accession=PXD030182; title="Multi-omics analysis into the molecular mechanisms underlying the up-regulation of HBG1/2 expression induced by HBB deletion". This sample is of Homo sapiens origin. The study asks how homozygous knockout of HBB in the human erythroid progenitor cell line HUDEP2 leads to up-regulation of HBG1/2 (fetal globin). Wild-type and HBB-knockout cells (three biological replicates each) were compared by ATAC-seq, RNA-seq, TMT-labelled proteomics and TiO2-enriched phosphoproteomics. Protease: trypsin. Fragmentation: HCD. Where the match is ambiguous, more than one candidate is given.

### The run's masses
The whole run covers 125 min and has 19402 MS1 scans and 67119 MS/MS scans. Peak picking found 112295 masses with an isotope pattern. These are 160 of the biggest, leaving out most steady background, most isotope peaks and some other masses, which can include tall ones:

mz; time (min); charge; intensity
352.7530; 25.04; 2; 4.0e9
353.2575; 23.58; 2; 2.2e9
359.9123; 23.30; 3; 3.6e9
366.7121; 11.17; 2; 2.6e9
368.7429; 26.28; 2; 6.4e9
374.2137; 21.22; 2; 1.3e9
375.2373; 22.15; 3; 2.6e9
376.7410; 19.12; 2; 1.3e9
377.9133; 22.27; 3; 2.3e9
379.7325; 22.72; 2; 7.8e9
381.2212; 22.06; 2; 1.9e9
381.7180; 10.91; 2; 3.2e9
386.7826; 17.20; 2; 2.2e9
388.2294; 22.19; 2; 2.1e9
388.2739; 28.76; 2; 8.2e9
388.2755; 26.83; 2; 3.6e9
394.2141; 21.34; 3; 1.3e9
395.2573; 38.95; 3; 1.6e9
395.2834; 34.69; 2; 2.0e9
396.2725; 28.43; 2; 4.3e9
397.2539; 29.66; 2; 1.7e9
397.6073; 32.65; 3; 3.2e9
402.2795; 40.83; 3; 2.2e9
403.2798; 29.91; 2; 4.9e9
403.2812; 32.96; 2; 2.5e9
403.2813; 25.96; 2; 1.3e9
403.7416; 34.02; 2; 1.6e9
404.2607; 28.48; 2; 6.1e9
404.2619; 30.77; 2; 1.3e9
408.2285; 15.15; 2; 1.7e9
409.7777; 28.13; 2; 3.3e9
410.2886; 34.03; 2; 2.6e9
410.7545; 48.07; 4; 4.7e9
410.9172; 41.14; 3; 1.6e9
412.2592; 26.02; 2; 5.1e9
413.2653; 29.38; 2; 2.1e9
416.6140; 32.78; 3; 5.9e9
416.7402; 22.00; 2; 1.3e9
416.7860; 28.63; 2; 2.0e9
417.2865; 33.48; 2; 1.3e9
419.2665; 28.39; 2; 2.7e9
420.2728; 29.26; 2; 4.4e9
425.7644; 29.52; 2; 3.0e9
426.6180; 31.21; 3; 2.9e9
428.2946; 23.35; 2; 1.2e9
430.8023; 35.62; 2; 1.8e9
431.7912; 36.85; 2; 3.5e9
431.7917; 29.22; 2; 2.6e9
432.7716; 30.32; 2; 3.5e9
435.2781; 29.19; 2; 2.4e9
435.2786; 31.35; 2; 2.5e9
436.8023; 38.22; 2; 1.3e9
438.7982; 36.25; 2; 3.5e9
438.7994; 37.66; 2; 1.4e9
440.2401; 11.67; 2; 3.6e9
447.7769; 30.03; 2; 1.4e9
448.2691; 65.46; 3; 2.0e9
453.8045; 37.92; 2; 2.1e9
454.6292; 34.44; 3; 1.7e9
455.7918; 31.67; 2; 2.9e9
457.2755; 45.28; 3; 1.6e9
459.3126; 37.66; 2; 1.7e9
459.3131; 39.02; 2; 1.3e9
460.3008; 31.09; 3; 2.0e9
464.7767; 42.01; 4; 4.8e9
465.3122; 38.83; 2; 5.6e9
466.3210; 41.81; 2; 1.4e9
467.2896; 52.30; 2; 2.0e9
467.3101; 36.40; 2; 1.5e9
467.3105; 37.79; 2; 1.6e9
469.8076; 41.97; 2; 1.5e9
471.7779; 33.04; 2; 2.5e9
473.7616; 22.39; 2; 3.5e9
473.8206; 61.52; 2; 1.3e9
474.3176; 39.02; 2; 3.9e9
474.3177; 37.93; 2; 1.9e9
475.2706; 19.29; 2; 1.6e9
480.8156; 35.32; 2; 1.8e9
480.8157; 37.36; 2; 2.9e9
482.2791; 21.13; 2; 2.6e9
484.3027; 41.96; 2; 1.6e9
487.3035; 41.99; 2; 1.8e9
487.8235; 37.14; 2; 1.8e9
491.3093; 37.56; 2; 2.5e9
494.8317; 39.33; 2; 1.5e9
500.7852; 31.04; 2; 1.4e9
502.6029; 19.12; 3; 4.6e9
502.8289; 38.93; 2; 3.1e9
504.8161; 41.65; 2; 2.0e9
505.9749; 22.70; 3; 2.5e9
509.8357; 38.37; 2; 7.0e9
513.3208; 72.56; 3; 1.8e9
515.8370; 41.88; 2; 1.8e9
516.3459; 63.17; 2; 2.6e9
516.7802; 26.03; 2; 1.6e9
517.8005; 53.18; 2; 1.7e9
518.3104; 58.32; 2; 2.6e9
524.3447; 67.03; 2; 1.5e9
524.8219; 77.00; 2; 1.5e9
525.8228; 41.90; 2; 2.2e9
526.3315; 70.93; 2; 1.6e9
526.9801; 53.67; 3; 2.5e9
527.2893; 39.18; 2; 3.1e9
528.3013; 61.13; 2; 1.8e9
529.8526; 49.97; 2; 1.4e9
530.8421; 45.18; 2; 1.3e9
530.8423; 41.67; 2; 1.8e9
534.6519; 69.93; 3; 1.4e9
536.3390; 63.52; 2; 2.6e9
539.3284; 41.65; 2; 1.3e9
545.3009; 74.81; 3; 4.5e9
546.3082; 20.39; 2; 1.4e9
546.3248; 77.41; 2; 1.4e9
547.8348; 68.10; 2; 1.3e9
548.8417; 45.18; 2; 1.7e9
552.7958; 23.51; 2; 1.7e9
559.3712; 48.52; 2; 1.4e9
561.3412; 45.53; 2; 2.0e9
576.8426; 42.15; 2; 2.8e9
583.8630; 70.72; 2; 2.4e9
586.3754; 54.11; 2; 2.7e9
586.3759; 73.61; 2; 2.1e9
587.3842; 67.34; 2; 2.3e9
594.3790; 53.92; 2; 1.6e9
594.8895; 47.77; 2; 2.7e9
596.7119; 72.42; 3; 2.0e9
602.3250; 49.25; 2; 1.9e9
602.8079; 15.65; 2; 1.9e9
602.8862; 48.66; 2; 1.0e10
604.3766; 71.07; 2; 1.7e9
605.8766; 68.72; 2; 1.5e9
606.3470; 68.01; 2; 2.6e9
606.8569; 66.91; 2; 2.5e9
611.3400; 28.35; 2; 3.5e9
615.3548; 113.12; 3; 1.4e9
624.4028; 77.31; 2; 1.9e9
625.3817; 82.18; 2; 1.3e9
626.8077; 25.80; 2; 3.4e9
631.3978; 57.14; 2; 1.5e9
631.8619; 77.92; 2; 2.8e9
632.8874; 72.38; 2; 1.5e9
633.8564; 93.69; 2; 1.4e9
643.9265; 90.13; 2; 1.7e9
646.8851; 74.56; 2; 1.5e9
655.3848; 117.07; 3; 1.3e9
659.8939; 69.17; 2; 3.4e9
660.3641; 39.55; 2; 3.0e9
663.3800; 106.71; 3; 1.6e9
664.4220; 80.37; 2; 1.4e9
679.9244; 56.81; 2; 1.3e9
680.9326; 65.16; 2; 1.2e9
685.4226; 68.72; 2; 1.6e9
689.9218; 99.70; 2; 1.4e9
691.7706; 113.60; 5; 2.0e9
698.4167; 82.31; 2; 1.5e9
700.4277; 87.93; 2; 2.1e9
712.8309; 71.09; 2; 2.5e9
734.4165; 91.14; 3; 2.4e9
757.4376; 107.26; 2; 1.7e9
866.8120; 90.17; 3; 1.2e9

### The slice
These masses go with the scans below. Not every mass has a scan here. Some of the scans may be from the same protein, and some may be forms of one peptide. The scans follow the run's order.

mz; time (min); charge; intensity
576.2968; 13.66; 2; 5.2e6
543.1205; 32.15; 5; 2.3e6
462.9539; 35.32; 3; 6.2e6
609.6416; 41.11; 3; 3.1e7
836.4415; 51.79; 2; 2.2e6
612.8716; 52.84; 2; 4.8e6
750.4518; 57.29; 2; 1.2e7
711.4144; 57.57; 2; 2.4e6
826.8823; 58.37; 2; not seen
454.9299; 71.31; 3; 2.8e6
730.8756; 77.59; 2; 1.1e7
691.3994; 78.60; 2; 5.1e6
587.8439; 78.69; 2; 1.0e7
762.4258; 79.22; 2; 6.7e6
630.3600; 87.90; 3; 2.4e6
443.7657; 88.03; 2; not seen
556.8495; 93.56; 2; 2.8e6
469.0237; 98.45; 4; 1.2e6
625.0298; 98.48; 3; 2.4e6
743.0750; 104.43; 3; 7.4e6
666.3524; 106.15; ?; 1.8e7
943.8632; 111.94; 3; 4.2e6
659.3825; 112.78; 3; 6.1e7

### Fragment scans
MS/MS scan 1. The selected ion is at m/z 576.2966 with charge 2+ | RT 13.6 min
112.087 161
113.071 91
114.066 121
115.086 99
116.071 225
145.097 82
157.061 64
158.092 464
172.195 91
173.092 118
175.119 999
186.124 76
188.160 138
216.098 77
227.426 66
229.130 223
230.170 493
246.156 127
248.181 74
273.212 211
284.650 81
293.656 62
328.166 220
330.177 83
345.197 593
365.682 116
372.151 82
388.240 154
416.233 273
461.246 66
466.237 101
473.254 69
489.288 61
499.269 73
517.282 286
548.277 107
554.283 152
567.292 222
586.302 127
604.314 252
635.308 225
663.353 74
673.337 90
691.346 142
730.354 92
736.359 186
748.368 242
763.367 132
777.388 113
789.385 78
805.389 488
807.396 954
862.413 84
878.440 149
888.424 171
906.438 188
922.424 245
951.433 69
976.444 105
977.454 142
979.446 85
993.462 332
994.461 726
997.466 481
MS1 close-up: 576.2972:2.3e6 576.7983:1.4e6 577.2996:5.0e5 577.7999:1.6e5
Candidate sequences:
* [TMT6plex]-DATSSGGTAR (confident, 99%)
From: Phosphatase and actin regulator 4 (PHACTR4, Q8IZ21)
Explained peaks:
112.087 161 imm. R-NH3
113.071 91 ?
114.066 121 ?
115.086 99 ?
116.071 225 ?
145.097 82 internal AT-CO
157.061 64 ?
158.092 464 y1-NH3
172.195 91 ?
173.092 118 internal AT
175.119 999 y1
186.124 76 ?
188.160 138 ?
216.098 77 internal GGT
227.426 66 ?
229.130 223 y2-NH3
230.170 493 cleaved tag
246.156 127 y2
248.181 74 ?
273.212 211 ?
284.650 81 ?
293.656 62 ?
328.166 220 ?
330.177 83 y3-NH3
345.197 593 b1
365.682 116 ?
372.151 82 ?
388.240 154 a2
416.233 273 b2
461.246 66 y5
466.237 101 ?
473.254 69 ?
489.288 61 a3
499.269 73 b3-H2O
517.282 286 b3
548.277 107 y6
554.283 152 ?
567.292 222 p-H2O²⁺
586.302 127 b4-H2O
604.314 252 b4
635.308 225 y7
663.353 74 a5
673.337 90 b5-H2O
691.346 142 b5
730.354 92 b6-H2O
736.359 186 y8
748.368 242 b6
763.367 132 ?
777.388 113 a7
789.385 78 y9-H2O
805.389 488 b7
807.396 954 y9
862.413 84 ?
878.440 149 a8
888.424 171 b8-H2O
906.438 188 b8
922.424 245 ?
951.433 69 ?
976.444 105 ?
977.454 142 ?
979.446 85 ?
993.462 332 ?
994.461 726 ?
997.466 481 ?

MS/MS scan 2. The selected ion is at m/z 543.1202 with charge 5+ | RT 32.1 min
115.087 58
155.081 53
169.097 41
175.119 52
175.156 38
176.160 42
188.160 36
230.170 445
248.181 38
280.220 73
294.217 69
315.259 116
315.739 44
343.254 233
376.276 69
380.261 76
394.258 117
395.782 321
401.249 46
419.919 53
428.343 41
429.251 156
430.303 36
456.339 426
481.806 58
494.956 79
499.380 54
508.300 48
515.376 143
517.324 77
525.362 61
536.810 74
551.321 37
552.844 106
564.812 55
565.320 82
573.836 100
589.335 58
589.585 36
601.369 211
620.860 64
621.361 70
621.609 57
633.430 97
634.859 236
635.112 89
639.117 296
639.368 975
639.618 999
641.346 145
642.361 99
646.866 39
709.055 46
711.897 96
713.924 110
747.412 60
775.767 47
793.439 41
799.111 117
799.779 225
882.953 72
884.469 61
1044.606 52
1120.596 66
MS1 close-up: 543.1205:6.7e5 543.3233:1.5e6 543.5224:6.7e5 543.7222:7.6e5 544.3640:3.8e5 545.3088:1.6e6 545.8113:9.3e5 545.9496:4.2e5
Candidate sequences: not identified

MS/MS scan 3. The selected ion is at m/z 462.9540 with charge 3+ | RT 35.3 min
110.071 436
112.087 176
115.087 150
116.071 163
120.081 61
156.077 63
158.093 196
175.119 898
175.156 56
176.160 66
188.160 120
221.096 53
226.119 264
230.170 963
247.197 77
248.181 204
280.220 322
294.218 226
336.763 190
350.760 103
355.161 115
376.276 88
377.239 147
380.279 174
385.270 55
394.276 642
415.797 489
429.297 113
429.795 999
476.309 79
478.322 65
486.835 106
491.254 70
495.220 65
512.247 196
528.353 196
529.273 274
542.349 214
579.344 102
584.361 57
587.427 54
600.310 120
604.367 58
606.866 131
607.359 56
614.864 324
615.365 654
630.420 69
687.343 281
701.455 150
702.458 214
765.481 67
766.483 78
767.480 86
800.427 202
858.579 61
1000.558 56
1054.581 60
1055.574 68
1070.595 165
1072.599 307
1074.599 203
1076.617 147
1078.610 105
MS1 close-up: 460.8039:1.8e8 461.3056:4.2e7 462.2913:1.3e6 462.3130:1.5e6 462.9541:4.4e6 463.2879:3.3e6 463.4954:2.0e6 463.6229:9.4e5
Candidate sequences:
* [TMT6plex]-K[TMT6plex]ISAPQER (confident, 99%)
From: Beta-centractin (ACTR1B, P42025)
Explained peaks:
110.071 436 ?
112.087 176 imm. R-NH3
115.087 150 ?
116.071 163 ?
120.081 61 ?
156.077 63 ?
158.093 196 y1-NH3
175.119 898 y1
175.156 56 ?
176.160 66 ?
188.160 120 ?
221.096 53 ?
226.119 264 ?
230.170 963 cleaved tag
247.197 77 ?
248.181 204 ?
280.220 322 ?
294.218 226 b1²⁺
336.763 190 ?
350.760 103 b2²⁺
355.161 115 internal PQE
376.276 88 ?
377.239 147 ?
380.279 174 ?
385.270 55 b3-H2O²⁺
394.276 642 b3²⁺
415.797 489 ?
429.297 113 ?
429.795 999 b4²⁺
476.309 79 ?
478.322 65 b5²⁺
486.835 106 ?
491.254 70 ?
495.220 65 ?
512.247 196 y4-NH3
528.353 196 ?
529.273 274 y4
542.349 214 b6²⁺
579.344 102 ?
584.361 57 ?
587.427 54 b1
600.310 120 y5
604.367 58 ?
606.866 131 b7²⁺
607.359 56 ?
614.864 324 ?
615.365 654 ?
630.420 69 ?
687.343 281 y6
701.455 150 ?
702.458 214 ?
765.481 67 ?
766.483 78 ?
767.480 86 ?
800.427 202 y7
858.579 61 b4
1000.558 56 ?
1054.581 60 ?
1055.574 68 ?
1070.595 165 ?
1072.599 307 ?
1074.599 203 ?
1076.617 147 ?
1078.610 105 ?

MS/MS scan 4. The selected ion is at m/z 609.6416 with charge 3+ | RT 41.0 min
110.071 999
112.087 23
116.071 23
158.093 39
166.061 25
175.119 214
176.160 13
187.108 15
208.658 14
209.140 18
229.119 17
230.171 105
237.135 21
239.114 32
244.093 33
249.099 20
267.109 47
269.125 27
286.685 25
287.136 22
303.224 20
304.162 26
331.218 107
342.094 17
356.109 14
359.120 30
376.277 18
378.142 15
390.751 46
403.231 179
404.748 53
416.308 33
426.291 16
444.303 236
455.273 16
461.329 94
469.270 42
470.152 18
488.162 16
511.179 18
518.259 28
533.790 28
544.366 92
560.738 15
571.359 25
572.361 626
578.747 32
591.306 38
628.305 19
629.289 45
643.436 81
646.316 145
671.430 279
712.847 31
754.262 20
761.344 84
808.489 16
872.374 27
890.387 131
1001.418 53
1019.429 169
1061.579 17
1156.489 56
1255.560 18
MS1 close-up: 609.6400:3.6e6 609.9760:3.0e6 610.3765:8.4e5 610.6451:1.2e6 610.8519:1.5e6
Candidate sequences:
* [TMT6plex]-TLQVHEEDQDVER (confident, 99%)
From: ATP-binding cassette sub-family B member 6 (ABCB6, Q9NP58)
Explained peaks:
110.071 999 imm. H
112.087 23 imm. R-NH3
116.071 23 ?
158.093 39 y1-NH3
166.061 25 ?
175.119 214 y1
176.160 13 ?
187.108 15 ?
208.658 14 ?
209.140 18 internal VH-CO
229.119 17 internal VE
230.171 105 cleaved tag
237.135 21 internal VH
239.114 32 internal HE-CO
244.093 33 internal DQ
249.099 20 internal HE-H2O
267.109 47 internal HE
269.125 27 ?
286.685 25 ?
287.136 22 y2-NH3
303.224 20 a1
304.162 26 y2
331.218 107 b1
342.094 17 ?
356.109 14 ?
359.120 30 internal DQD
376.277 18 ?
378.142 15 ?
390.751 46 ?
403.231 179 y3
404.748 53 b5²⁺
416.308 33 a2
426.291 16 b2-H2O
444.303 236 b2
455.273 16 ?
461.329 94 ?
469.270 42 b6²⁺
470.152 18 ?
488.162 16 internal EDQD
511.179 18 internal HEED
518.259 28 y4
533.790 28 b7²⁺
544.366 92 a3
560.738 15 ?
571.359 25 ?
572.361 626 b3
578.747 32 y9²⁺
591.306 38 b8²⁺
628.305 19 y5-H2O
629.289 45 y5-NH3
643.436 81 a4
646.316 145 y5
671.430 279 b4
712.847 31 b10²⁺
754.262 20 ?
761.344 84 y6
808.489 16 b5
872.374 27 y7-H2O
890.387 131 y7
1001.418 53 y8-H2O
1019.429 169 y8
1061.579 17 ?
1156.489 56 y9
1255.560 18 y10

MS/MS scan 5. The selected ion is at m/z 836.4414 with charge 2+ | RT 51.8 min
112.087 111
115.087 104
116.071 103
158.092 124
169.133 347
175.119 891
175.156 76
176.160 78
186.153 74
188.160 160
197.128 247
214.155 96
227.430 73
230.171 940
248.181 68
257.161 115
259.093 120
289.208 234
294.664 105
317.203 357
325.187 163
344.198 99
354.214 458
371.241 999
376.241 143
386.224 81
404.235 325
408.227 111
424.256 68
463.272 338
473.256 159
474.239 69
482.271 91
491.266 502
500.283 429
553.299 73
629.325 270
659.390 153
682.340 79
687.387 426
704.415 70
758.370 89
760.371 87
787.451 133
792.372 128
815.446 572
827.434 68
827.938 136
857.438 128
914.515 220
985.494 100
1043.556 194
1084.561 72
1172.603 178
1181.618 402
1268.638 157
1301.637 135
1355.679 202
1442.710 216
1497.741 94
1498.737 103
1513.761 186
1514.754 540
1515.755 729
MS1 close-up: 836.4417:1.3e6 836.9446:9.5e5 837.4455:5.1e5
Candidate sequences:
* [TMT6plex]-SSSPVQVEEEPVR (confident, 99%)
From: Phosphatase and actin regulator 4 (PHACTR4, Q8IZ21)
Explained peaks:
112.087 111 imm. R-NH3
115.087 104 ?
116.071 103 ?
158.092 124 y1-NH3
169.133 347 internal PV-CO
175.119 891 y1
175.156 76 ?
176.160 78 ?
186.153 74 ?
188.160 160 ?
197.128 247 internal PV
214.155 96 ?
227.430 73 ?
230.171 940 cleaved tag
248.181 68 ?
257.161 115 y2-NH3
259.093 120 internal EE
289.208 234 a1
294.664 105 ?
317.203 357 b1
325.187 163 internal PVQ
344.198 99 ?
354.214 458 y3-NH3
371.241 999 y3
376.241 143 a2
386.224 81 b2-H2O
404.235 325 b2
408.227 111 ?
424.256 68 internal PVQV
463.272 338 a3
473.256 159 b3-H2O
474.239 69 ?
482.271 91 y4-H2O
491.266 502 b3
500.283 429 y4
553.299 73 internal PVQVE
629.325 270 y5
659.390 153 a5
682.340 79 internal PVQVEE
687.387 426 b5
704.415 70 ?
758.370 89 y6
760.371 87 ?
787.451 133 a6
792.372 128 ?
815.446 572 b6
827.434 68 p-H2O²⁺
827.938 136 ?
857.438 128 y7
914.515 220 b7
985.494 100 y8
1043.556 194 b8
1084.561 72 y9
1172.603 178 b9
1181.618 402 y10
1268.638 157 y11
1301.637 135 b10
1355.679 202 y12
1442.710 216 ?
1497.741 94 ?
1498.737 103 ?
1513.761 186 ?
1514.754 540 ?
1515.755 729 ?

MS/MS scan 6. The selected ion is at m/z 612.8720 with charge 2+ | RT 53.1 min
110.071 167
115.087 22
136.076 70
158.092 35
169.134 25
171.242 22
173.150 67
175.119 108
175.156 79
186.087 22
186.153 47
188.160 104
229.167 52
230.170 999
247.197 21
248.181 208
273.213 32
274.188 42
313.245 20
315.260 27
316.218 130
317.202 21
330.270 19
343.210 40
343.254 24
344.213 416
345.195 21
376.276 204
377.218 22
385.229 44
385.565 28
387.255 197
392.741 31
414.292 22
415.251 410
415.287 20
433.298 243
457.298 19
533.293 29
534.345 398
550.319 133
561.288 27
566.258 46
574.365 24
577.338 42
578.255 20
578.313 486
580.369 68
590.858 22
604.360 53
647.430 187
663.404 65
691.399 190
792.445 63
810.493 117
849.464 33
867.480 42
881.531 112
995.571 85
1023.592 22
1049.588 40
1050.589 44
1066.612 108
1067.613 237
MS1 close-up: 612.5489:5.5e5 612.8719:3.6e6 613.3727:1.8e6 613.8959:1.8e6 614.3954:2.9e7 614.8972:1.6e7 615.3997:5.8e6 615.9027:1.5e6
Candidate sequences:
* [TMT6plex]-NAYITGK[TMT6plex] (confident, 99%)
From: Polyprenal reductase (SRD5A3, Q9H8P0)
Explained peaks:
110.071 167 ?
115.087 22 ?
136.076 70 imm. Y
158.092 35 ?
169.134 25 ?
171.242 22 ?
173.150 67 ?
175.119 108 ?
175.156 79 ?
186.087 22 ?
186.153 47 ?
188.160 104 ?
229.167 52 ?
230.170 999 cleaved tag
247.197 21 ?
248.181 208 ?
273.213 32 ?
274.188 42 ?
313.245 20 ?
315.260 27 ?
316.218 130 a1
317.202 21 ?
330.270 19 ?
343.210 40 ?
343.254 24 ?
344.213 416 b1
345.195 21 ?
376.276 204 y1
377.218 22 ?
385.229 44 ?
385.565 28 ?
387.255 197 a2
392.741 31 ?
414.292 22 ?
415.251 410 b2
415.287 20 y2-H2O
433.298 243 y2
457.298 19 ?
533.293 29 ?
534.345 398 y3
550.319 133 a3
561.288 27 b3-NH3
566.258 46 ?
574.365 24 ?
577.338 42 ?
578.255 20 ?
578.313 486 b3
580.369 68 ?
590.858 22 ?
604.360 53 p-NH3²⁺
647.430 187 y4
663.404 65 a4
691.399 190 b4
792.445 63 b5
810.493 117 y5
849.464 33 b6
867.480 42 ?
881.531 112 y6
995.571 85 ?
1023.592 22 ?
1049.588 40 ?
1050.589 44 ?
1066.612 108 ?
1067.613 237 ?

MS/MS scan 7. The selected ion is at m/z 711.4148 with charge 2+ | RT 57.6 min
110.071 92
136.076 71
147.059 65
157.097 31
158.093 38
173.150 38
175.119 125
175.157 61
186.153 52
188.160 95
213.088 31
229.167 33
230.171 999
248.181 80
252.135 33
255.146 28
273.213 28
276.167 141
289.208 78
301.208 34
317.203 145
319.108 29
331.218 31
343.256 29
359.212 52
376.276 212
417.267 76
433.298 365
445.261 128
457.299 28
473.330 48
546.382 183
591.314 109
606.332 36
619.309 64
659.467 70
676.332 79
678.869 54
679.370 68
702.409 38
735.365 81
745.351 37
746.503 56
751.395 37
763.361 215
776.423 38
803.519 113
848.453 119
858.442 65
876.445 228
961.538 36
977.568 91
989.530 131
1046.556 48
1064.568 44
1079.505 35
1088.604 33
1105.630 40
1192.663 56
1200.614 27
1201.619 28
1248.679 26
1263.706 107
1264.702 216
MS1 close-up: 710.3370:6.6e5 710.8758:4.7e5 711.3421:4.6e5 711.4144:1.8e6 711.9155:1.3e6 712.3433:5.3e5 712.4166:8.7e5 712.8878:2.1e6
Candidate sequences:
* [+229.1629]-SQC[+71.0371]GSLIGK[+229.1629] (probable, 90%)
From: Poly(rC)-binding protein 2 (PCBP2, Q15366) (or a close relative)
Explained peaks:
110.071 92 ?
136.076 71 ?
147.059 65 ?
157.097 31 ?
158.093 38 ?
173.150 38 ?
175.119 125 ?
175.157 61 ?
186.153 52 ?
188.160 95 ?
213.088 31 ?
229.167 33 ?
230.171 999 cleaved tag
248.181 80 ?
252.135 33 ?
255.146 28 ?
273.213 28 ?
276.167 141 ?
289.208 78 a1
301.208 34 ?
317.203 145 b1
319.108 29 internal C[+71.0371]GS
331.218 31 ?
343.256 29 ?
359.212 52 ?
376.276 212 y1
417.267 76 a2
433.298 365 y2
445.261 128 b2
457.299 28 ?
473.330 48 ?
546.382 183 y3
591.314 109 a3
606.332 36 ?
619.309 64 b3
659.467 70 y4
676.332 79 b4
678.869 54 ?
679.370 68 ?
702.409 38 p-H2O²⁺
735.365 81 a5
745.351 37 b5-H2O
746.503 56 y5
751.395 37 ?
763.361 215 b5
776.423 38 ?
803.519 113 y6
848.453 119 a6
858.442 65 b6-H2O
876.445 228 b6
961.538 36 a7
977.568 91 y7
989.530 131 b7
1046.556 48 b8
1064.568 44 ?
1079.505 35 ?
1088.604 33 y8-NH3
1105.630 40 y8
1192.663 56 ?
1200.614 27 ?
1201.619 28 ?
1248.679 26 ?
1263.706 107 ?
1264.702 216 ?

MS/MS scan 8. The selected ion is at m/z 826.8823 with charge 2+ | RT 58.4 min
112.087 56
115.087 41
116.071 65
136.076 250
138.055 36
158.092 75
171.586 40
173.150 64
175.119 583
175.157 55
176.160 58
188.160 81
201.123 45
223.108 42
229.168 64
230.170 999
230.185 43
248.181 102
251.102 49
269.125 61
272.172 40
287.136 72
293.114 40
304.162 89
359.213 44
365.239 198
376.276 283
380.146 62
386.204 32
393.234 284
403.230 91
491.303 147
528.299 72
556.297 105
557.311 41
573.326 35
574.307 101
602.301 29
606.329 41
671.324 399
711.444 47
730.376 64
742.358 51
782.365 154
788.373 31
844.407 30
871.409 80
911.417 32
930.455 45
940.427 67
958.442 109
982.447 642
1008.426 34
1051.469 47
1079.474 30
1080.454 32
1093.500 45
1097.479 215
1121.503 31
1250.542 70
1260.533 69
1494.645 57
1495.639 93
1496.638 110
Candidate sequences:
* [TMT6plex]-YYN[Deamidated]AESYEVER (probable, 90%)
From: ATP-binding cassette sub-family B member 6 (ABCB6, Q9NP58)
Explained peaks:
112.087 56 imm. R-NH3
115.087 41 ?
116.071 65 ?
136.076 250 imm. Y
138.055 36 ?
158.092 75 y1-NH3
171.586 40 ?
173.150 64 ?
175.119 583 y1
175.157 55 ?
176.160 58 ?
188.160 81 ?
201.123 45 ?
223.108 42 internal SY-CO
229.168 64 ?
230.170 999 cleaved tag
230.185 43 ?
248.181 102 ?
251.102 49 internal SY
269.125 61 ?
272.172 40 ?
287.136 72 y2-NH3
293.114 40 internal YE
304.162 89 y2
359.213 44 ?
365.239 198 a1
376.276 283 ?
380.146 62 internal ESY
386.204 32 y3-NH3
393.234 284 b1
403.230 91 y3
491.303 147 ?
528.299 72 a2
556.297 105 b2
557.311 41 ?
573.326 35 ?
574.307 101 ?
602.301 29 ?
606.329 41 ?
671.324 399 b3
711.444 47 ?
730.376 64 ?
742.358 51 b4
782.365 154 y6
788.373 31 ?
844.407 30 ?
871.409 80 b5
911.417 32 y7
930.455 45 ?
940.427 67 b6-H2O
958.442 109 b6
982.447 642 y8
1008.426 34 ?
1051.469 47 ?
1079.474 30 y9-H2O
1080.454 32 y9-NH3
1093.500 45 a7
1097.479 215 y9
1121.503 31 b7
1250.542 70 b8
1260.533 69 y10
1494.645 57 ?
1495.639 93 ?
1496.638 110 ?

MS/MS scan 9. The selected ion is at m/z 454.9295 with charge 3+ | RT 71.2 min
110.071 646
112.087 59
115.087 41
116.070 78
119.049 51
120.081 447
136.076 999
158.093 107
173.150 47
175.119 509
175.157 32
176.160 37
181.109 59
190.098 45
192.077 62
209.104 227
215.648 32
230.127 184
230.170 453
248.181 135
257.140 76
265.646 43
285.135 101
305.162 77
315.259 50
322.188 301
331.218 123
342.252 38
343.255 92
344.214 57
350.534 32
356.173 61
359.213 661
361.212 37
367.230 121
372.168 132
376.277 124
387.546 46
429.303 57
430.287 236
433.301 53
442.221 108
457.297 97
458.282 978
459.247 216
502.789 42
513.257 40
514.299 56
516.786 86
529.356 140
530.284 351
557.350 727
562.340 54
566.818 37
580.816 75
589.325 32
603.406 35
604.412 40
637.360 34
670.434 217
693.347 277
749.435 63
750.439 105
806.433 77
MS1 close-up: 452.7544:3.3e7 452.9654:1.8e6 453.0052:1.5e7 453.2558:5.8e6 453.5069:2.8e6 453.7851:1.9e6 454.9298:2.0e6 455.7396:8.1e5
Candidate sequences:
* [TMT6plex]-EVVLYAHFR (confident, 99%)
From: Cytoplasmic tRNA 2-thiolation protein 1 (CTU1, Q7Z7A3)
Explained peaks:
110.071 646 imm. H
112.087 59 imm. R-NH3
115.087 41 ?
116.070 78 ?
119.049 51 ?
120.081 447 imm. F
136.076 999 imm. Y
158.093 107 y1-NH3
173.150 47 ?
175.119 509 y1
175.157 32 ?
176.160 37 ?
181.109 59 internal AH-CO
190.098 45 ?
192.077 62 ?
209.104 227 internal AH
215.648 32 ?
230.127 184 y3²⁺
230.170 453 cleaved tag
248.181 135 ?
257.140 76 internal HF-CO
265.646 43 y4²⁺
285.135 101 internal HF
305.162 77 y2-NH3
315.259 50 ?
322.188 301 y2
331.218 123 a1
342.252 38 ?
343.255 92 ?
344.214 57 ?
350.534 32 ?
356.173 61 internal AHF
359.213 661 b1
361.212 37 ?
367.230 121 ?
372.168 132 internal YAH
376.277 124 ?
387.546 46 ?
429.303 57 ?
430.287 236 a2
433.301 53 ?
442.221 108 y3-NH3
457.297 97 ?
458.282 978 b2
459.247 216 y3
502.789 42 y8²⁺
513.257 40 y4-NH3
514.299 56 ?
516.786 86 ?
529.356 140 a3
530.284 351 y4
557.350 727 b3
562.340 54 ?
566.818 37 ?
580.816 75 ?
589.325 32 ?
603.406 35 ?
604.412 40 ?
637.360 34 ?
670.434 217 b4
693.347 277 y5
749.435 63 ?
750.439 105 ?
806.433 77 y6

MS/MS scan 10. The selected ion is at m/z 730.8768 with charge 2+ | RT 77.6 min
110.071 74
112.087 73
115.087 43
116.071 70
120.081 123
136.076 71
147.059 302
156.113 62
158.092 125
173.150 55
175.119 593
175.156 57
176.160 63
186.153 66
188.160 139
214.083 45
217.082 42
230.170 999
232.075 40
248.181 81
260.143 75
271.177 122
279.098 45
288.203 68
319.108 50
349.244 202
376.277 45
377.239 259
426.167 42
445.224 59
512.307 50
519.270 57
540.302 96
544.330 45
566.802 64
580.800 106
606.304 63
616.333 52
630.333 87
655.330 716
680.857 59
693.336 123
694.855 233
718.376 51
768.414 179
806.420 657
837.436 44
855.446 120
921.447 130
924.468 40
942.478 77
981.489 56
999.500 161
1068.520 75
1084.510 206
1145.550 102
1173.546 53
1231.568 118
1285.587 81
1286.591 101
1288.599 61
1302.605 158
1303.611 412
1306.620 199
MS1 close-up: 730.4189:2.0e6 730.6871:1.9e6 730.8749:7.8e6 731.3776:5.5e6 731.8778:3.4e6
Candidate sequences:
* [+229.1629]-FYDISSGC[+71.0371]IR (probable, 90%)
From: ATP-binding cassette sub-family B member 6 (ABCB6, Q9NP58)
Explained peaks:
110.071 74 ?
112.087 73 imm. R-NH3
115.087 43 ?
116.071 70 ?
120.081 123 imm. F
136.076 71 imm. Y
147.059 302 ?
156.113 62 ?
158.092 125 y1-NH3
173.150 55 ?
175.119 593 y1
175.156 57 ?
176.160 63 ?
186.153 66 ?
188.160 139 ?
214.083 45 ?
217.082 42 ?
230.170 999 cleaved tag
232.075 40 internal GC[+71.0371]
248.181 81 ?
260.143 75 ?
271.177 122 y2-NH3
279.098 45 internal YD
288.203 68 y2
319.108 50 internal SGC[+71.0371]
349.244 202 a1
376.277 45 ?
377.239 259 b1
426.167 42 ?
445.224 59 y3-NH3
512.307 50 a2
519.270 57 y4
540.302 96 b2
544.330 45 ?
566.802 64 ?
580.800 106 ?
606.304 63 y5
616.333 52 ?
630.333 87 ?
655.330 716 b3
680.857 59 ?
693.336 123 y6
694.855 233 ?
718.376 51 ?
768.414 179 b4
806.420 657 y7
837.436 44 b5-H2O
855.446 120 b5
921.447 130 y8
924.468 40 b6-H2O
942.478 77 b6
981.489 56 b7-H2O
999.500 161 b7
1068.520 75 ?
1084.510 206 y9
1145.550 102 a8
1173.546 53 b8
1231.568 118 ?
1285.587 81 ?
1286.591 101 ?
1288.599 61 ?
1302.605 158 ?
1303.611 412 ?
1306.620 199 ?

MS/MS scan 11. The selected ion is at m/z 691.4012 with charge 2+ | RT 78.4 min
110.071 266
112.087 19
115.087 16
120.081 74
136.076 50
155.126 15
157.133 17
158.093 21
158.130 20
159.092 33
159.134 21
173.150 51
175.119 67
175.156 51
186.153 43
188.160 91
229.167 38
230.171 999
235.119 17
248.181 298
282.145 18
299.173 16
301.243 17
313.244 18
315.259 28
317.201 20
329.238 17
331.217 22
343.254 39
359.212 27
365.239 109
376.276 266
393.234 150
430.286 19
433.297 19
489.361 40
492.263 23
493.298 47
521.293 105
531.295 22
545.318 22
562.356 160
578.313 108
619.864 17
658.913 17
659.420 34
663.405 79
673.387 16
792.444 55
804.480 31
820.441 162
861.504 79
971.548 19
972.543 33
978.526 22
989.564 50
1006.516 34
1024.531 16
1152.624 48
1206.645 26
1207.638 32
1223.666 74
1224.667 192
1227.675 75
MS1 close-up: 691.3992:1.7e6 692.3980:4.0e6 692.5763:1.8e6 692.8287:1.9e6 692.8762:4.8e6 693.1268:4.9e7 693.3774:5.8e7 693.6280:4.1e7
Candidate sequences:
* [TMT6plex]-YQGLEWK[TMT6plex] (confident, 99%)
From: ATP-binding cassette sub-family B member 6 (ABCB6, Q9NP58)
Explained peaks:
110.071 266 ?
112.087 19 ?
115.087 16 ?
120.081 74 ?
136.076 50 imm. Y
155.126 15 ?
157.133 17 ?
158.093 21 ?
158.130 20 ?
159.092 33 imm. W
159.134 21 ?
173.150 51 ?
175.119 67 ?
175.156 51 ?
186.153 43 ?
188.160 91 ?
229.167 38 ?
230.171 999 cleaved tag
235.119 17 ?
248.181 298 ?
282.145 18 ?
299.173 16 internal QGL
301.243 17 ?
313.244 18 ?
315.259 28 ?
317.201 20 ?
329.238 17 ?
331.217 22 ?
343.254 39 ?
359.212 27 ?
365.239 109 a1
376.276 266 y1
393.234 150 b1
430.286 19 ?
433.297 19 ?
489.361 40 ?
492.263 23 ?
493.298 47 a2
521.293 105 b2
531.295 22 ?
545.318 22 ?
562.356 160 y2
578.313 108 b3
619.864 17 ?
658.913 17 ?
659.420 34 ?
663.405 79 ?
673.387 16 b4-H2O
792.444 55 a5
804.480 31 y4
820.441 162 b5
861.504 79 y5
971.548 19 y6-H2O
972.543 33 y6-NH3
978.526 22 a6
989.564 50 y6
1006.516 34 b6
1024.531 16 ?
1152.624 48 ?
1206.645 26 ?
1207.638 32 ?
1223.666 74 ?
1224.667 192 ?
1227.675 75 ?

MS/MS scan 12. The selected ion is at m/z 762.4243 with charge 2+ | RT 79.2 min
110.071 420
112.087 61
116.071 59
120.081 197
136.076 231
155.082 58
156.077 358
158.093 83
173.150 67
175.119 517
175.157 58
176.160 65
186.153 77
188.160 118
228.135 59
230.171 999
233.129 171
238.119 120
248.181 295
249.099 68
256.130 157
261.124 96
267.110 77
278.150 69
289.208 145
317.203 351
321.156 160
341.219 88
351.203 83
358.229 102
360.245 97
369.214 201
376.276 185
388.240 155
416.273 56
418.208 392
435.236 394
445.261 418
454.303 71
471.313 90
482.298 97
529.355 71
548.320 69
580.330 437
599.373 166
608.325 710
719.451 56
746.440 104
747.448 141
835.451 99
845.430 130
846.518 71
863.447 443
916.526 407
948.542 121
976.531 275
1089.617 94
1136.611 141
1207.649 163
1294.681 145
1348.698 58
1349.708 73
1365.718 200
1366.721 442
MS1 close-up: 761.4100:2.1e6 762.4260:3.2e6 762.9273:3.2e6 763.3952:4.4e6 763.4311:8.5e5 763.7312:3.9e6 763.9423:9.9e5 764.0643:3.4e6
Candidate sequences:
* [TMT6plex]-SAGYPGTLIPYR (confident, 99%)
From: Dehydrogenase/reductase SDR family member 11 (DHRS11, Q6UWP2)
Explained peaks:
110.071 420 ?
112.087 61 imm. R-NH3
116.071 59 ?
120.081 197 ?
136.076 231 imm. Y
155.082 58 internal PG
156.077 358 ?
158.093 83 y1-NH3
173.150 67 ?
175.119 517 y1
175.157 58 ?
176.160 65 ?
186.153 77 ?
188.160 118 ?
228.135 59 ?
230.171 999 cleaved tag
233.129 171 internal YP-CO
238.119 120 internal PGT-H2O
248.181 295 ?
249.099 68 ?
256.130 157 internal PGT
261.124 96 internal YP
267.110 77 ?
278.150 69 ?
289.208 145 a1
317.203 351 b1
321.156 160 y2-NH3
341.219 88 ?
351.203 83 ?
358.229 102 ?
360.245 97 a2
369.214 201 internal PGTL
376.276 185 ?
388.240 155 b2
416.273 56 ?
418.208 392 y3-NH3
435.236 394 y3
445.261 418 b3
454.303 71 ?
471.313 90 ?
482.298 97 internal PGTLI
529.355 71 ?
548.320 69 y4
580.330 437 a4
599.373 166 ?
608.325 710 b4
719.451 56 ?
746.440 104 ?
747.448 141 ?
835.451 99 a7
845.430 130 b7-H2O
846.518 71 ?
863.447 443 b7
916.526 407 y8
948.542 121 a8
976.531 275 b8
1089.617 94 b9
1136.611 141 y10
1207.649 163 y11
1294.681 145 ?
1348.698 58 ?
1349.708 73 ?
1365.718 200 ?
1366.721 442 ?

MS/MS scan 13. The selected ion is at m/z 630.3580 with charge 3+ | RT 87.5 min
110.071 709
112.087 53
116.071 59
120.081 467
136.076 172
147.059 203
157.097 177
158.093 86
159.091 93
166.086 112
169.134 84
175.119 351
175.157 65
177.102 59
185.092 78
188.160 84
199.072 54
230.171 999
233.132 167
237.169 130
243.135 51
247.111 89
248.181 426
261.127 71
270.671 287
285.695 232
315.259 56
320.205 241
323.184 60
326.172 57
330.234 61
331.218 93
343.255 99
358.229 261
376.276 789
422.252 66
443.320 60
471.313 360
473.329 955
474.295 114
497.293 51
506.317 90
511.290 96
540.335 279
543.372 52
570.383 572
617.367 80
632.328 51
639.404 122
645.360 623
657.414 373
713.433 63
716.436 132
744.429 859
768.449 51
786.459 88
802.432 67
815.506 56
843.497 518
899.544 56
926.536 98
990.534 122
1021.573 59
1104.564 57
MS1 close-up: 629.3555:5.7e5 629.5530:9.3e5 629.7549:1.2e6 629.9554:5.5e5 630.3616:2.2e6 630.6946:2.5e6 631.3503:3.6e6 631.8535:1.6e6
Candidate sequences:
* [+229.1629]-QIC[+71.0371]VVM[+15.9949]LESPPK[+229.1629] (probable, 90%)
From: a variant or close relative of Poly(rC)-binding protein 2 (PCBP2, Q15366)
Explained peaks:
110.071 709 ?
112.087 53 ?
116.071 59 ?
120.081 467 ?
136.076 172 ?
147.059 203 ?
157.097 177 internal SP-CO
158.093 86 ?
159.091 93 ?
166.086 112 ?
169.134 84 ?
175.119 351 ?
175.157 65 ?
177.102 59 ?
185.092 78 internal SP
188.160 84 ?
199.072 54 ?
230.171 999 cleaved tag
233.132 167 internal M[+15.9949]L-CO
237.169 130 y2²⁺
243.135 51 internal LE
247.111 89 internal VM[+15.9949]
248.181 426 ?
261.127 71 internal M[+15.9949]L
270.671 287 ?
285.695 232 y3²⁺
315.259 56 ?
320.205 241 y4-H2O²⁺
323.184 60 ?
326.172 57 ?
330.234 61 a1
331.218 93 ?
343.255 99 ?
358.229 261 b1
376.276 789 y1
422.252 66 ?
443.320 60 a2
471.313 360 b2
473.329 955 y2
474.295 114 ?
497.293 51 ?
506.317 90 ?
511.290 96 y11³⁺
540.335 279 ?
543.372 52 ?
570.383 572 y3
617.367 80 a3
632.328 51 ?
639.404 122 y4-H2O
645.360 623 b3
657.414 373 y4
713.433 63 ?
716.436 132 a4
744.429 859 b4
768.449 51 y5-H2O
786.459 88 y5
802.432 67 ?
815.506 56 a5
843.497 518 b5
899.544 56 y6
926.536 98 b6-CH4SO
990.534 122 b6
1021.573 59 ?
1104.564 57 ?

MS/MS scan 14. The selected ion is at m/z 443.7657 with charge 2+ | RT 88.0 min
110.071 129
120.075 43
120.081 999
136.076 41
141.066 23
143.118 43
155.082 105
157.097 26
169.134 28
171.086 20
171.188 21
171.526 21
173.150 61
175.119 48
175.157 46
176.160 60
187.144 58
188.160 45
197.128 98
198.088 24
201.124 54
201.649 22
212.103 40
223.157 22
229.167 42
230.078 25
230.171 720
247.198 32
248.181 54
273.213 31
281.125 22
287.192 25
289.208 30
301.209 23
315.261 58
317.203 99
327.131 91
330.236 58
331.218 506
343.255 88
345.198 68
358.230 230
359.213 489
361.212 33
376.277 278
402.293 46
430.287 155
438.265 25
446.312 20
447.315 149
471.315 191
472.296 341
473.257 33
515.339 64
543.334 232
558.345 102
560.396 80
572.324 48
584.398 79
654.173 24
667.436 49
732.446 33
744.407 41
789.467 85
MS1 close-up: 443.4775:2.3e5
Candidate sequences: none found

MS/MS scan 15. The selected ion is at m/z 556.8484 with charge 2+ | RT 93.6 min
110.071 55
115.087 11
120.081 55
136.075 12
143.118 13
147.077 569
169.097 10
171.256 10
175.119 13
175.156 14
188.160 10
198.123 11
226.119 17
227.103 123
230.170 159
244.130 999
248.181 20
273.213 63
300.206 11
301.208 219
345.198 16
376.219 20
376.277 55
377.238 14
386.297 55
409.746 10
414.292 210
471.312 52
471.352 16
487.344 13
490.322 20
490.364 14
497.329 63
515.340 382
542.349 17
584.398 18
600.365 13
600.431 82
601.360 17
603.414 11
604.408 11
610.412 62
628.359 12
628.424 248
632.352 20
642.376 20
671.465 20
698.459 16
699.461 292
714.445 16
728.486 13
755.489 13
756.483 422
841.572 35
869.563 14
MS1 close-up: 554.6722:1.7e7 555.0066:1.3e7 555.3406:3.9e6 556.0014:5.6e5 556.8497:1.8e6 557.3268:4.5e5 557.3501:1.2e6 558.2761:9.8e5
Candidate sequences:
* [TMT6plex]-AITIAGIPQ (confident, 99%)
From: Poly(rC)-binding protein 2 (PCBP2, Q15366)
Explained peaks:
110.071 55 ?
115.087 11 ?
120.081 55 ?
136.075 12 ?
143.118 13 ?
147.077 569 y1
169.097 10 ?
171.256 10 ?
175.119 13 ?
175.156 14 ?
188.160 10 ?
198.123 11 ?
226.119 17 y2-H2O
227.103 123 y2-NH3
230.170 159 cleaved tag
244.130 999 y2
248.181 20 ?
273.213 63 a1
300.206 11 ?
301.208 219 b1
345.198 16 ?
376.219 20 ?
376.277 55 ?
377.238 14 ?
386.297 55 a2
409.746 10 ?
414.292 210 b2
471.312 52 ?
471.352 16 ?
487.344 13 a3
490.322 20 ?
490.364 14 ?
497.329 63 b3-H2O
515.340 382 b3
542.349 17 ?
584.398 18 ?
600.365 13 ?
600.431 82 a4
601.360 17 ?
603.414 11 ?
604.408 11 ?
610.412 62 b4-H2O
628.359 12 ?
628.424 248 b4
632.352 20 ?
642.376 20 ?
671.465 20 a5
698.459 16 ?
699.461 292 b5
714.445 16 ?
728.486 13 a6
755.489 13 ?
756.483 422 b6
841.572 35 a7
869.563 14 b7

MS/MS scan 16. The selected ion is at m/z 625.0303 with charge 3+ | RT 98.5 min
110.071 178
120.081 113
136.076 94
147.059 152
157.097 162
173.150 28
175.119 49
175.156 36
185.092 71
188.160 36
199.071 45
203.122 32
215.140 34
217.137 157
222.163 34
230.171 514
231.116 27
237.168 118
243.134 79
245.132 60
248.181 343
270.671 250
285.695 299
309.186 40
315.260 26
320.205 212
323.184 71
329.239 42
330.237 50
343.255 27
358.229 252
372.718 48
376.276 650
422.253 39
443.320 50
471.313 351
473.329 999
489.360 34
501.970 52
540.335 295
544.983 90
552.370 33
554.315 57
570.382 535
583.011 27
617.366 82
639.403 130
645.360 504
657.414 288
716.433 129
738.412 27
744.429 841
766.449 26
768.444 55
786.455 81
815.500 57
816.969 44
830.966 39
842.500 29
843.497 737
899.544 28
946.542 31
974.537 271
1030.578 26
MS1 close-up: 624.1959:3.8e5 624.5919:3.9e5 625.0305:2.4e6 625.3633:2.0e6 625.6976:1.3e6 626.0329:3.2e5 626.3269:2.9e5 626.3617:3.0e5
Relative to scan 13, this peptide measures about 15.98 Da lighter. Shared peaks include scan 13's y1, y2, y2²⁺, y3, y3²⁺, y4, y5 and y6. Shifted by that mass: scan 13's b6 to 974.54.
Candidate sequences:
* [+229.1629]-QIC[+71.0371]VVMLESPPK[+229.1629] (probable, 90%)
From: a variant or close relative of Poly(rC)-binding protein 2 (PCBP2, Q15366)
Explained peaks:
110.071 178 ?
120.081 113 ?
136.076 94 ?
147.059 152 ?
157.097 162 internal SP-CO
173.150 28 ?
175.119 49 ?
175.156 36 ?
185.092 71 internal SP
188.160 36 ?
199.071 45 ?
203.122 32 internal VM-CO
215.140 34 internal LE-CO
217.137 157 internal ML-CO
222.163 34 ?
230.171 514 cleaved tag
231.116 27 internal VM
237.168 118 y2²⁺
243.134 79 internal LE
245.132 60 internal ML
248.181 343 ?
270.671 250 ?
285.695 299 y3²⁺
309.186 40 ?
315.260 26 ?
320.205 212 y4-H2O²⁺
323.184 71 ?
329.239 42 ?
330.237 50 a1
343.255 27 ?
358.229 252 b1
372.718 48 ?
376.276 650 y1
422.253 39 ?
443.320 50 a2
471.313 351 b2
473.329 999 y2
489.360 34 ?
501.970 52 ?
540.335 295 ?
544.983 90 ?
552.370 33 y3-H2O
554.315 57 ?
570.382 535 y3
583.011 27 ?
617.366 82 a3
639.403 130 y4-H2O
645.360 504 b3
657.414 288 y4
716.433 129 a4
738.412 27 ?
744.429 841 b4
766.449 26 ?
768.444 55 y5-H2O
786.455 81 y5
815.500 57 a5
816.969 44 ?
830.966 39 ?
842.500 29 ?
843.497 737 b5
899.544 28 y6
946.542 31 a6
974.537 271 b6
1030.578 26 y7

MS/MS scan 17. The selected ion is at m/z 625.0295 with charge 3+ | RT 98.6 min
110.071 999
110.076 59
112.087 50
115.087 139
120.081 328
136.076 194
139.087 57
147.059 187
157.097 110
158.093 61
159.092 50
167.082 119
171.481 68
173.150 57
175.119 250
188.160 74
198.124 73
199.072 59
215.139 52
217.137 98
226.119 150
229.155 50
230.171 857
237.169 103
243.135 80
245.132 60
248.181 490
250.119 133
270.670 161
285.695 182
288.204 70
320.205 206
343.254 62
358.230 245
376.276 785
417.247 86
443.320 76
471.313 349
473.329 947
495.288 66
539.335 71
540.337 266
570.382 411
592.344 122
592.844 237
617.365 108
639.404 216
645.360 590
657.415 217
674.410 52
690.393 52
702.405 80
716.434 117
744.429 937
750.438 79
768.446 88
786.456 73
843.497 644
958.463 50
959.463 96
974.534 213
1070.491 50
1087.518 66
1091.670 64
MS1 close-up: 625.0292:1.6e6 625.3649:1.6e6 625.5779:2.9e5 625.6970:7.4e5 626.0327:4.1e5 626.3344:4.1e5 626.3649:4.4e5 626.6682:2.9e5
Same precursor as scan 16 and at about the same time. The peaks in common include scan 16's b6, y1, y2, y2²⁺, y3, y3²⁺, y4 and y5.
Candidate sequences:
* [+229.1629]-QIC[+71.0371]VVMLESPPK[+229.1629] (probable, 90%)
From: a variant or close relative of Poly(rC)-binding protein 2 (PCBP2, Q15366)
Explained peaks:
110.071 999 ?
110.076 59 ?
112.087 50 ?
115.087 139 ?
120.081 328 ?
136.076 194 ?
139.087 57 ?
147.059 187 ?
157.097 110 ?
158.093 61 ?
159.092 50 ?
167.082 119 ?
171.481 68 ?
173.150 57 ?
175.119 250 ?
188.160 74 ?
198.124 73 ?
199.072 59 ?
215.139 52 internal LE-CO
217.137 98 internal ML-CO
226.119 150 ?
229.155 50 ?
230.171 857 cleaved tag
237.169 103 y2²⁺
243.135 80 internal LE
245.132 60 internal ML
248.181 490 ?
250.119 133 ?
270.670 161 ?
285.695 182 y3²⁺
288.204 70 ?
320.205 206 y4-H2O²⁺
343.254 62 ?
358.230 245 b1
376.276 785 y1
417.247 86 ?
443.320 76 a2
471.313 349 b2
473.329 947 y2
495.288 66 ?
539.335 71 ?
540.337 266 ?
570.382 411 y3
592.344 122 ?
592.844 237 ?
617.365 108 a3
639.404 216 y4-H2O
645.360 590 b3
657.415 217 y4
674.410 52 ?
690.393 52 ?
702.405 80 ?
716.434 117 a4
744.429 937 b4
750.438 79 ?
768.446 88 y5-H2O
786.456 73 y5
843.497 644 b5
958.463 50 ?
959.463 96 ?
974.534 213 b6
1070.491 50 ?
1087.518 66 ?
1091.670 64 ?

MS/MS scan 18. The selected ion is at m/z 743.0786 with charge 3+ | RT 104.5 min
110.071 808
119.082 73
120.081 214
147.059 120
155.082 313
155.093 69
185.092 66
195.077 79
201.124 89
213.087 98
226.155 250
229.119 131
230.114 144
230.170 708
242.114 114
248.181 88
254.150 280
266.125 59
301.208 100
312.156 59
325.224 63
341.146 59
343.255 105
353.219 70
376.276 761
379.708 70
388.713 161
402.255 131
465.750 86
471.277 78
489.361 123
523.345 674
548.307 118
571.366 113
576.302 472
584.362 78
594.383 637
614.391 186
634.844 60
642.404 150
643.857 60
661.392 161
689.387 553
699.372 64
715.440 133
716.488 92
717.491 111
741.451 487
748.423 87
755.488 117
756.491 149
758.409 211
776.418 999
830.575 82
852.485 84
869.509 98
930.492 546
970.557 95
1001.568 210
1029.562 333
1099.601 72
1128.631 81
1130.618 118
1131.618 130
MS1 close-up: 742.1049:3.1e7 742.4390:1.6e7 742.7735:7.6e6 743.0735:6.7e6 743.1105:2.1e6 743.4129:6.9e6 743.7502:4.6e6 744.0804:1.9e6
Candidate sequences:
* [+229.1629]-ATC[+71.0371]ISPGVVETQFAFK[+229.1629] (probable, 90%)
From: Dehydrogenase/reductase SDR family member 11 (DHRS11, Q6UWP2)
Explained peaks:
110.071 808 ?
119.082 73 ?
120.081 214 imm. F
147.059 120 ?
155.082 313 internal PG
155.093 69 ?
185.092 66 internal SP
195.077 79 ?
201.124 89 internal IS
213.087 98 ?
226.155 250 ?
229.119 131 internal VE
230.114 144 internal TQ
230.170 708 cleaved tag
242.114 114 internal SPG
248.181 88 ?
254.150 280 internal PGV
266.125 59 ?
301.208 100 b1
312.156 59 ?
325.224 63 ?
341.146 59 ?
343.255 105 ?
353.219 70 internal PGVV
376.276 761 y1
379.708 70 ?
388.713 161 ?
402.255 131 b2
465.750 86 ?
471.277 78 ?
489.361 123 ?
523.345 674 y2
548.307 118 a3
571.366 113 ?
576.302 472 b3
584.362 78 ?
594.383 637 y3
614.391 186 ?
634.844 60 ?
642.404 150 ?
643.857 60 ?
661.392 161 a4
689.387 553 b4
699.372 64 ?
715.440 133 ?
716.488 92 ?
717.491 111 ?
741.451 487 y4
748.423 87 a5
755.488 117 ?
756.491 149 ?
758.409 211 b5-H2O
776.418 999 b5
830.575 82 ?
852.485 84 y5-NH3
869.509 98 y5
930.492 546 b7
970.557 95 y6
1001.568 210 a8
1029.562 333 b8
1099.601 72 y7
1128.631 81 b9
1130.618 118 ?
1131.618 130 ?

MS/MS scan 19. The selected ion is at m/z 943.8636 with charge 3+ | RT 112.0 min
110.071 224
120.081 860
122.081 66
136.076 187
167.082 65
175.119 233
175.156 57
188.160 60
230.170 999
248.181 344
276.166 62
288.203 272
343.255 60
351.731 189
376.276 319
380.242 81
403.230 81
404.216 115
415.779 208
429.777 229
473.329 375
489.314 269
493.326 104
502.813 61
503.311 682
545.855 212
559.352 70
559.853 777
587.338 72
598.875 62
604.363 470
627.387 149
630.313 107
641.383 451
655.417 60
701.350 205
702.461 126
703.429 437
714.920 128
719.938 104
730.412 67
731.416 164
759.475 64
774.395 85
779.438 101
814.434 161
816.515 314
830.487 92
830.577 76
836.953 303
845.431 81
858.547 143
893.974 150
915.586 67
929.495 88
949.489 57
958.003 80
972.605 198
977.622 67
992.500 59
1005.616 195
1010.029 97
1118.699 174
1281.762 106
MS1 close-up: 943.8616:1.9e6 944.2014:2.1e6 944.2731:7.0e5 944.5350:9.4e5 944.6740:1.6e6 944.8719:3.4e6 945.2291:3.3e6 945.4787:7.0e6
Candidate sequences:
* [TMT6plex]-K[TMT6plex]DGVFLYFEDNAGVIVNNK[TMT6plex] (confident, 99%)
From: Large ribosomal subunit protein uL14 (RPL23, P62829)
Explained peaks:
110.071 224 ?
120.081 860 imm. F
122.081 66 ?
136.076 187 imm. Y
167.082 65 ?
175.119 233 ?
175.156 57 ?
188.160 60 ?
230.170 999 cleaved tag
248.181 344 ?
276.166 62 ?
288.203 272 ?
343.255 60 ?
351.731 189 b2²⁺
376.276 319 y1
380.242 81 b3²⁺
403.230 81 ?
404.216 115 ?
415.779 208 ?
429.777 229 b4²⁺
473.329 375 ?
489.314 269 ?
493.326 104 ?
502.813 61 ?
503.311 682 b5²⁺
545.855 212 ?
559.352 70 ?
559.853 777 b6²⁺
587.338 72 y3-NH3
598.875 62 ?
604.363 470 y3
627.387 149 ?
630.313 107 ?
641.383 451 b7²⁺
655.417 60 ?
701.350 205 ?
702.461 126 b2
703.429 437 y4
714.920 128 b8²⁺
719.938 104 ?
730.412 67 ?
731.416 164 ?
759.475 64 b3
774.395 85 ?
779.438 101 b9²⁺
814.434 161 ?
816.515 314 y5
830.487 92 ?
830.577 76 ?
836.953 303 b10²⁺
845.431 81 ?
858.547 143 b4
893.974 150 b11²⁺
915.586 67 y6
929.495 88 b12²⁺
949.489 57 b13-NH3²⁺
958.003 80 b13²⁺
972.605 198 y7
977.622 67 a5
992.500 59 ?
1005.616 195 b5
1010.029 97 ?
1118.699 174 b6
1281.762 106 b7

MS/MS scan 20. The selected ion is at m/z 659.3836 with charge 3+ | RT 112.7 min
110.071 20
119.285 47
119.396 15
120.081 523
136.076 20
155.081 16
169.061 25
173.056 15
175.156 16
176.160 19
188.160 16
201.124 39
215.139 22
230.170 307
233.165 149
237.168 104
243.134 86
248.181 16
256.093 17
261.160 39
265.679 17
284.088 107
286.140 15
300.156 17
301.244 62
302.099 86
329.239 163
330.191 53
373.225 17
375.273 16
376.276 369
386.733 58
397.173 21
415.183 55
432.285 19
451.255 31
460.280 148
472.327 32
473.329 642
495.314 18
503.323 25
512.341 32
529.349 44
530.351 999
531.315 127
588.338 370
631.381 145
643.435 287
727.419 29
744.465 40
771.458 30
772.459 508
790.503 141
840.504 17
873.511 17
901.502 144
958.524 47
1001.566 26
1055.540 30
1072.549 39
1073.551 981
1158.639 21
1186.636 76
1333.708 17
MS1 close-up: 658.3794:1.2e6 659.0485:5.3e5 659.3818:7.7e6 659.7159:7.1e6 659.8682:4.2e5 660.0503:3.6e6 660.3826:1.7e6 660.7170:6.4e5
Candidate sequences:
* [TMT6plex]-VMAGALEGDLFIGPK[TMT6plex] (possible, 50%)
* [TMT6plex]-VMAGALEGDIFIGPK[TMT6plex] (possible, 50%)
The sequence fits with Ile and with Leu.
From: Beta-centractin (ACTR1B, P42025) (or a close relative)
Explained peaks for the leading candidate:
110.071 20 ?
119.285 47 ?
119.396 15 ?
120.081 523 imm. F
136.076 20 ?
155.081 16 internal GP
169.061 25 ?
173.056 15 internal GD
175.156 16 ?
176.160 19 ?
188.160 16 ?
201.124 39 ?
215.139 22 internal LE-CO
230.170 307 cleaved tag
233.165 149 internal LF-CO
237.168 104 y2²⁺
243.134 86 internal LE
248.181 16 ?
256.093 17 ?
261.160 39 internal LF
265.679 17 y3²⁺
284.088 107 internal EGD-H2O
286.140 15 internal GDL
300.156 17 internal LEG
301.244 62 a1
302.099 86 internal EGD
329.239 163 b1
330.191 53 ?
373.225 17 ?
375.273 16 ?
376.276 369 y1
386.733 58 ?
397.173 21 ?
415.183 55 internal LEGD
432.285 19 a2
451.255 31 ?
460.280 148 b2
472.327 32 ?
473.329 642 y2
495.314 18 ?
503.323 25 a3
512.341 32 y3-H2O
529.349 44 ?
530.351 999 y3
531.315 127 b3
588.338 370 b4
631.381 145 ?
643.435 287 y4
727.419 29 ?
744.465 40 a6
771.458 30 ?
772.459 508 b6
790.503 141 y5
840.504 17 ?
873.511 17 a7
901.502 144 b7
958.524 47 b8
1001.566 26 ?
1055.540 30 b9-H2O
1072.549 39 ?
1073.551 981 b9
1158.639 21 a10
1186.636 76 b10
1333.708 17 b11

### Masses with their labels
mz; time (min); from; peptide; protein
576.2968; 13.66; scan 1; [TMT6plex]-DATSSGGTAR; PHACTR4
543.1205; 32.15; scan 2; unassigned; -
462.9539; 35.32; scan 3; [TMT6plex]-K[TMT6plex]ISAPQER; ACTR1B
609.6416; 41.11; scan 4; [TMT6plex]-TLQVHEEDQDVER; ABCB6
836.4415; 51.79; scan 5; [TMT6plex]-SSSPVQVEEEPVR; PHACTR4
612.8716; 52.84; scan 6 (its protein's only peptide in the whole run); [TMT6plex]-NAYITGK[TMT6plex]; SRD5A3 (rests on one peptide)
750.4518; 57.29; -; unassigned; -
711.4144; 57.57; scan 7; [+229.1629]-SQC[+71.0371]GSLIGK[+229.1629]; PCBP2 (or a close relative)
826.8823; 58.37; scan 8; [TMT6plex]-YYN[Deamidated]AESYEVER; ABCB6
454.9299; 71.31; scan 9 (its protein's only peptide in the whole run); [TMT6plex]-EVVLYAHFR; CTU1 (rests on one peptide)
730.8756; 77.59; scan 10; [+229.1629]-FYDISSGC[+71.0371]IR; ABCB6
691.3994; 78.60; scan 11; [TMT6plex]-YQGLEWK[TMT6plex]; ABCB6
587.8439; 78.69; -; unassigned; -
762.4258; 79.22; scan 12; [TMT6plex]-SAGYPGTLIPYR; DHRS11
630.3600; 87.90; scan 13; [+229.1629]-QIC[+71.0371]VVM[+15.9949]LESPPK[+229.1629]; a variant or close relative of PCBP2
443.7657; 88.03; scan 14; unassigned; -
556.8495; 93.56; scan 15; [TMT6plex]-AITIAGIPQ; PCBP2
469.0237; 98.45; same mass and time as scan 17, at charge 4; [+229.1629]-QIC[+71.0371]VVMLESPPK[+229.1629]; a variant or close relative of PCBP2
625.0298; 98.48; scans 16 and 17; [+229.1629]-QIC[+71.0371]VVMLESPPK[+229.1629]; a variant or close relative of PCBP2
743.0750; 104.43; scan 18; [+229.1629]-ATC[+71.0371]ISPGVVETQFAFK[+229.1629]; DHRS11
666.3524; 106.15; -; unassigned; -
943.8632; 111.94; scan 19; [TMT6plex]-K[TMT6plex]DGVFLYFEDNAGVIVNNK[TMT6plex]; RPL23
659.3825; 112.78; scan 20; [TMT6plex]-VMAGALEGDLFIGPK[TMT6plex] (I or L uncertain); ACTR1B (or a close relative)

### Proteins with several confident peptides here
- Scans 1 and 5: 2 peptides of Phosphatase and actin regulator 4 (PHACTR4, Q8IZ21). These scans cover residues 116-128 and 188-197 of its 702 residues.
- Scans 3 and 20: 2 peptides of Beta-centractin (ACTR1B, P42025). These scans cover residues 47-61 and 329-336 of its 376 residues. 1 of the peptides could also come from a close relative.
- Scans 4, 8, 10 and 11: 4 peptides of ATP-binding cassette sub-family B member 6 (ABCB6, Q9NP58). These scans cover residues 215-227, 465-475, 483-489 and 639-648 of its 842 residues.
- Scans 7, 13, 15, 16 and 17: 3 peptides of Poly(rC)-binding protein 2 (PCBP2, Q15366) or of its close relatives.
- Scans 12 and 18: 2 peptides of Dehydrogenase/reductase SDR family member 11 (DHRS11, Q6UWP2). These scans cover residues 57-68 and 193-208 of its 260 residues.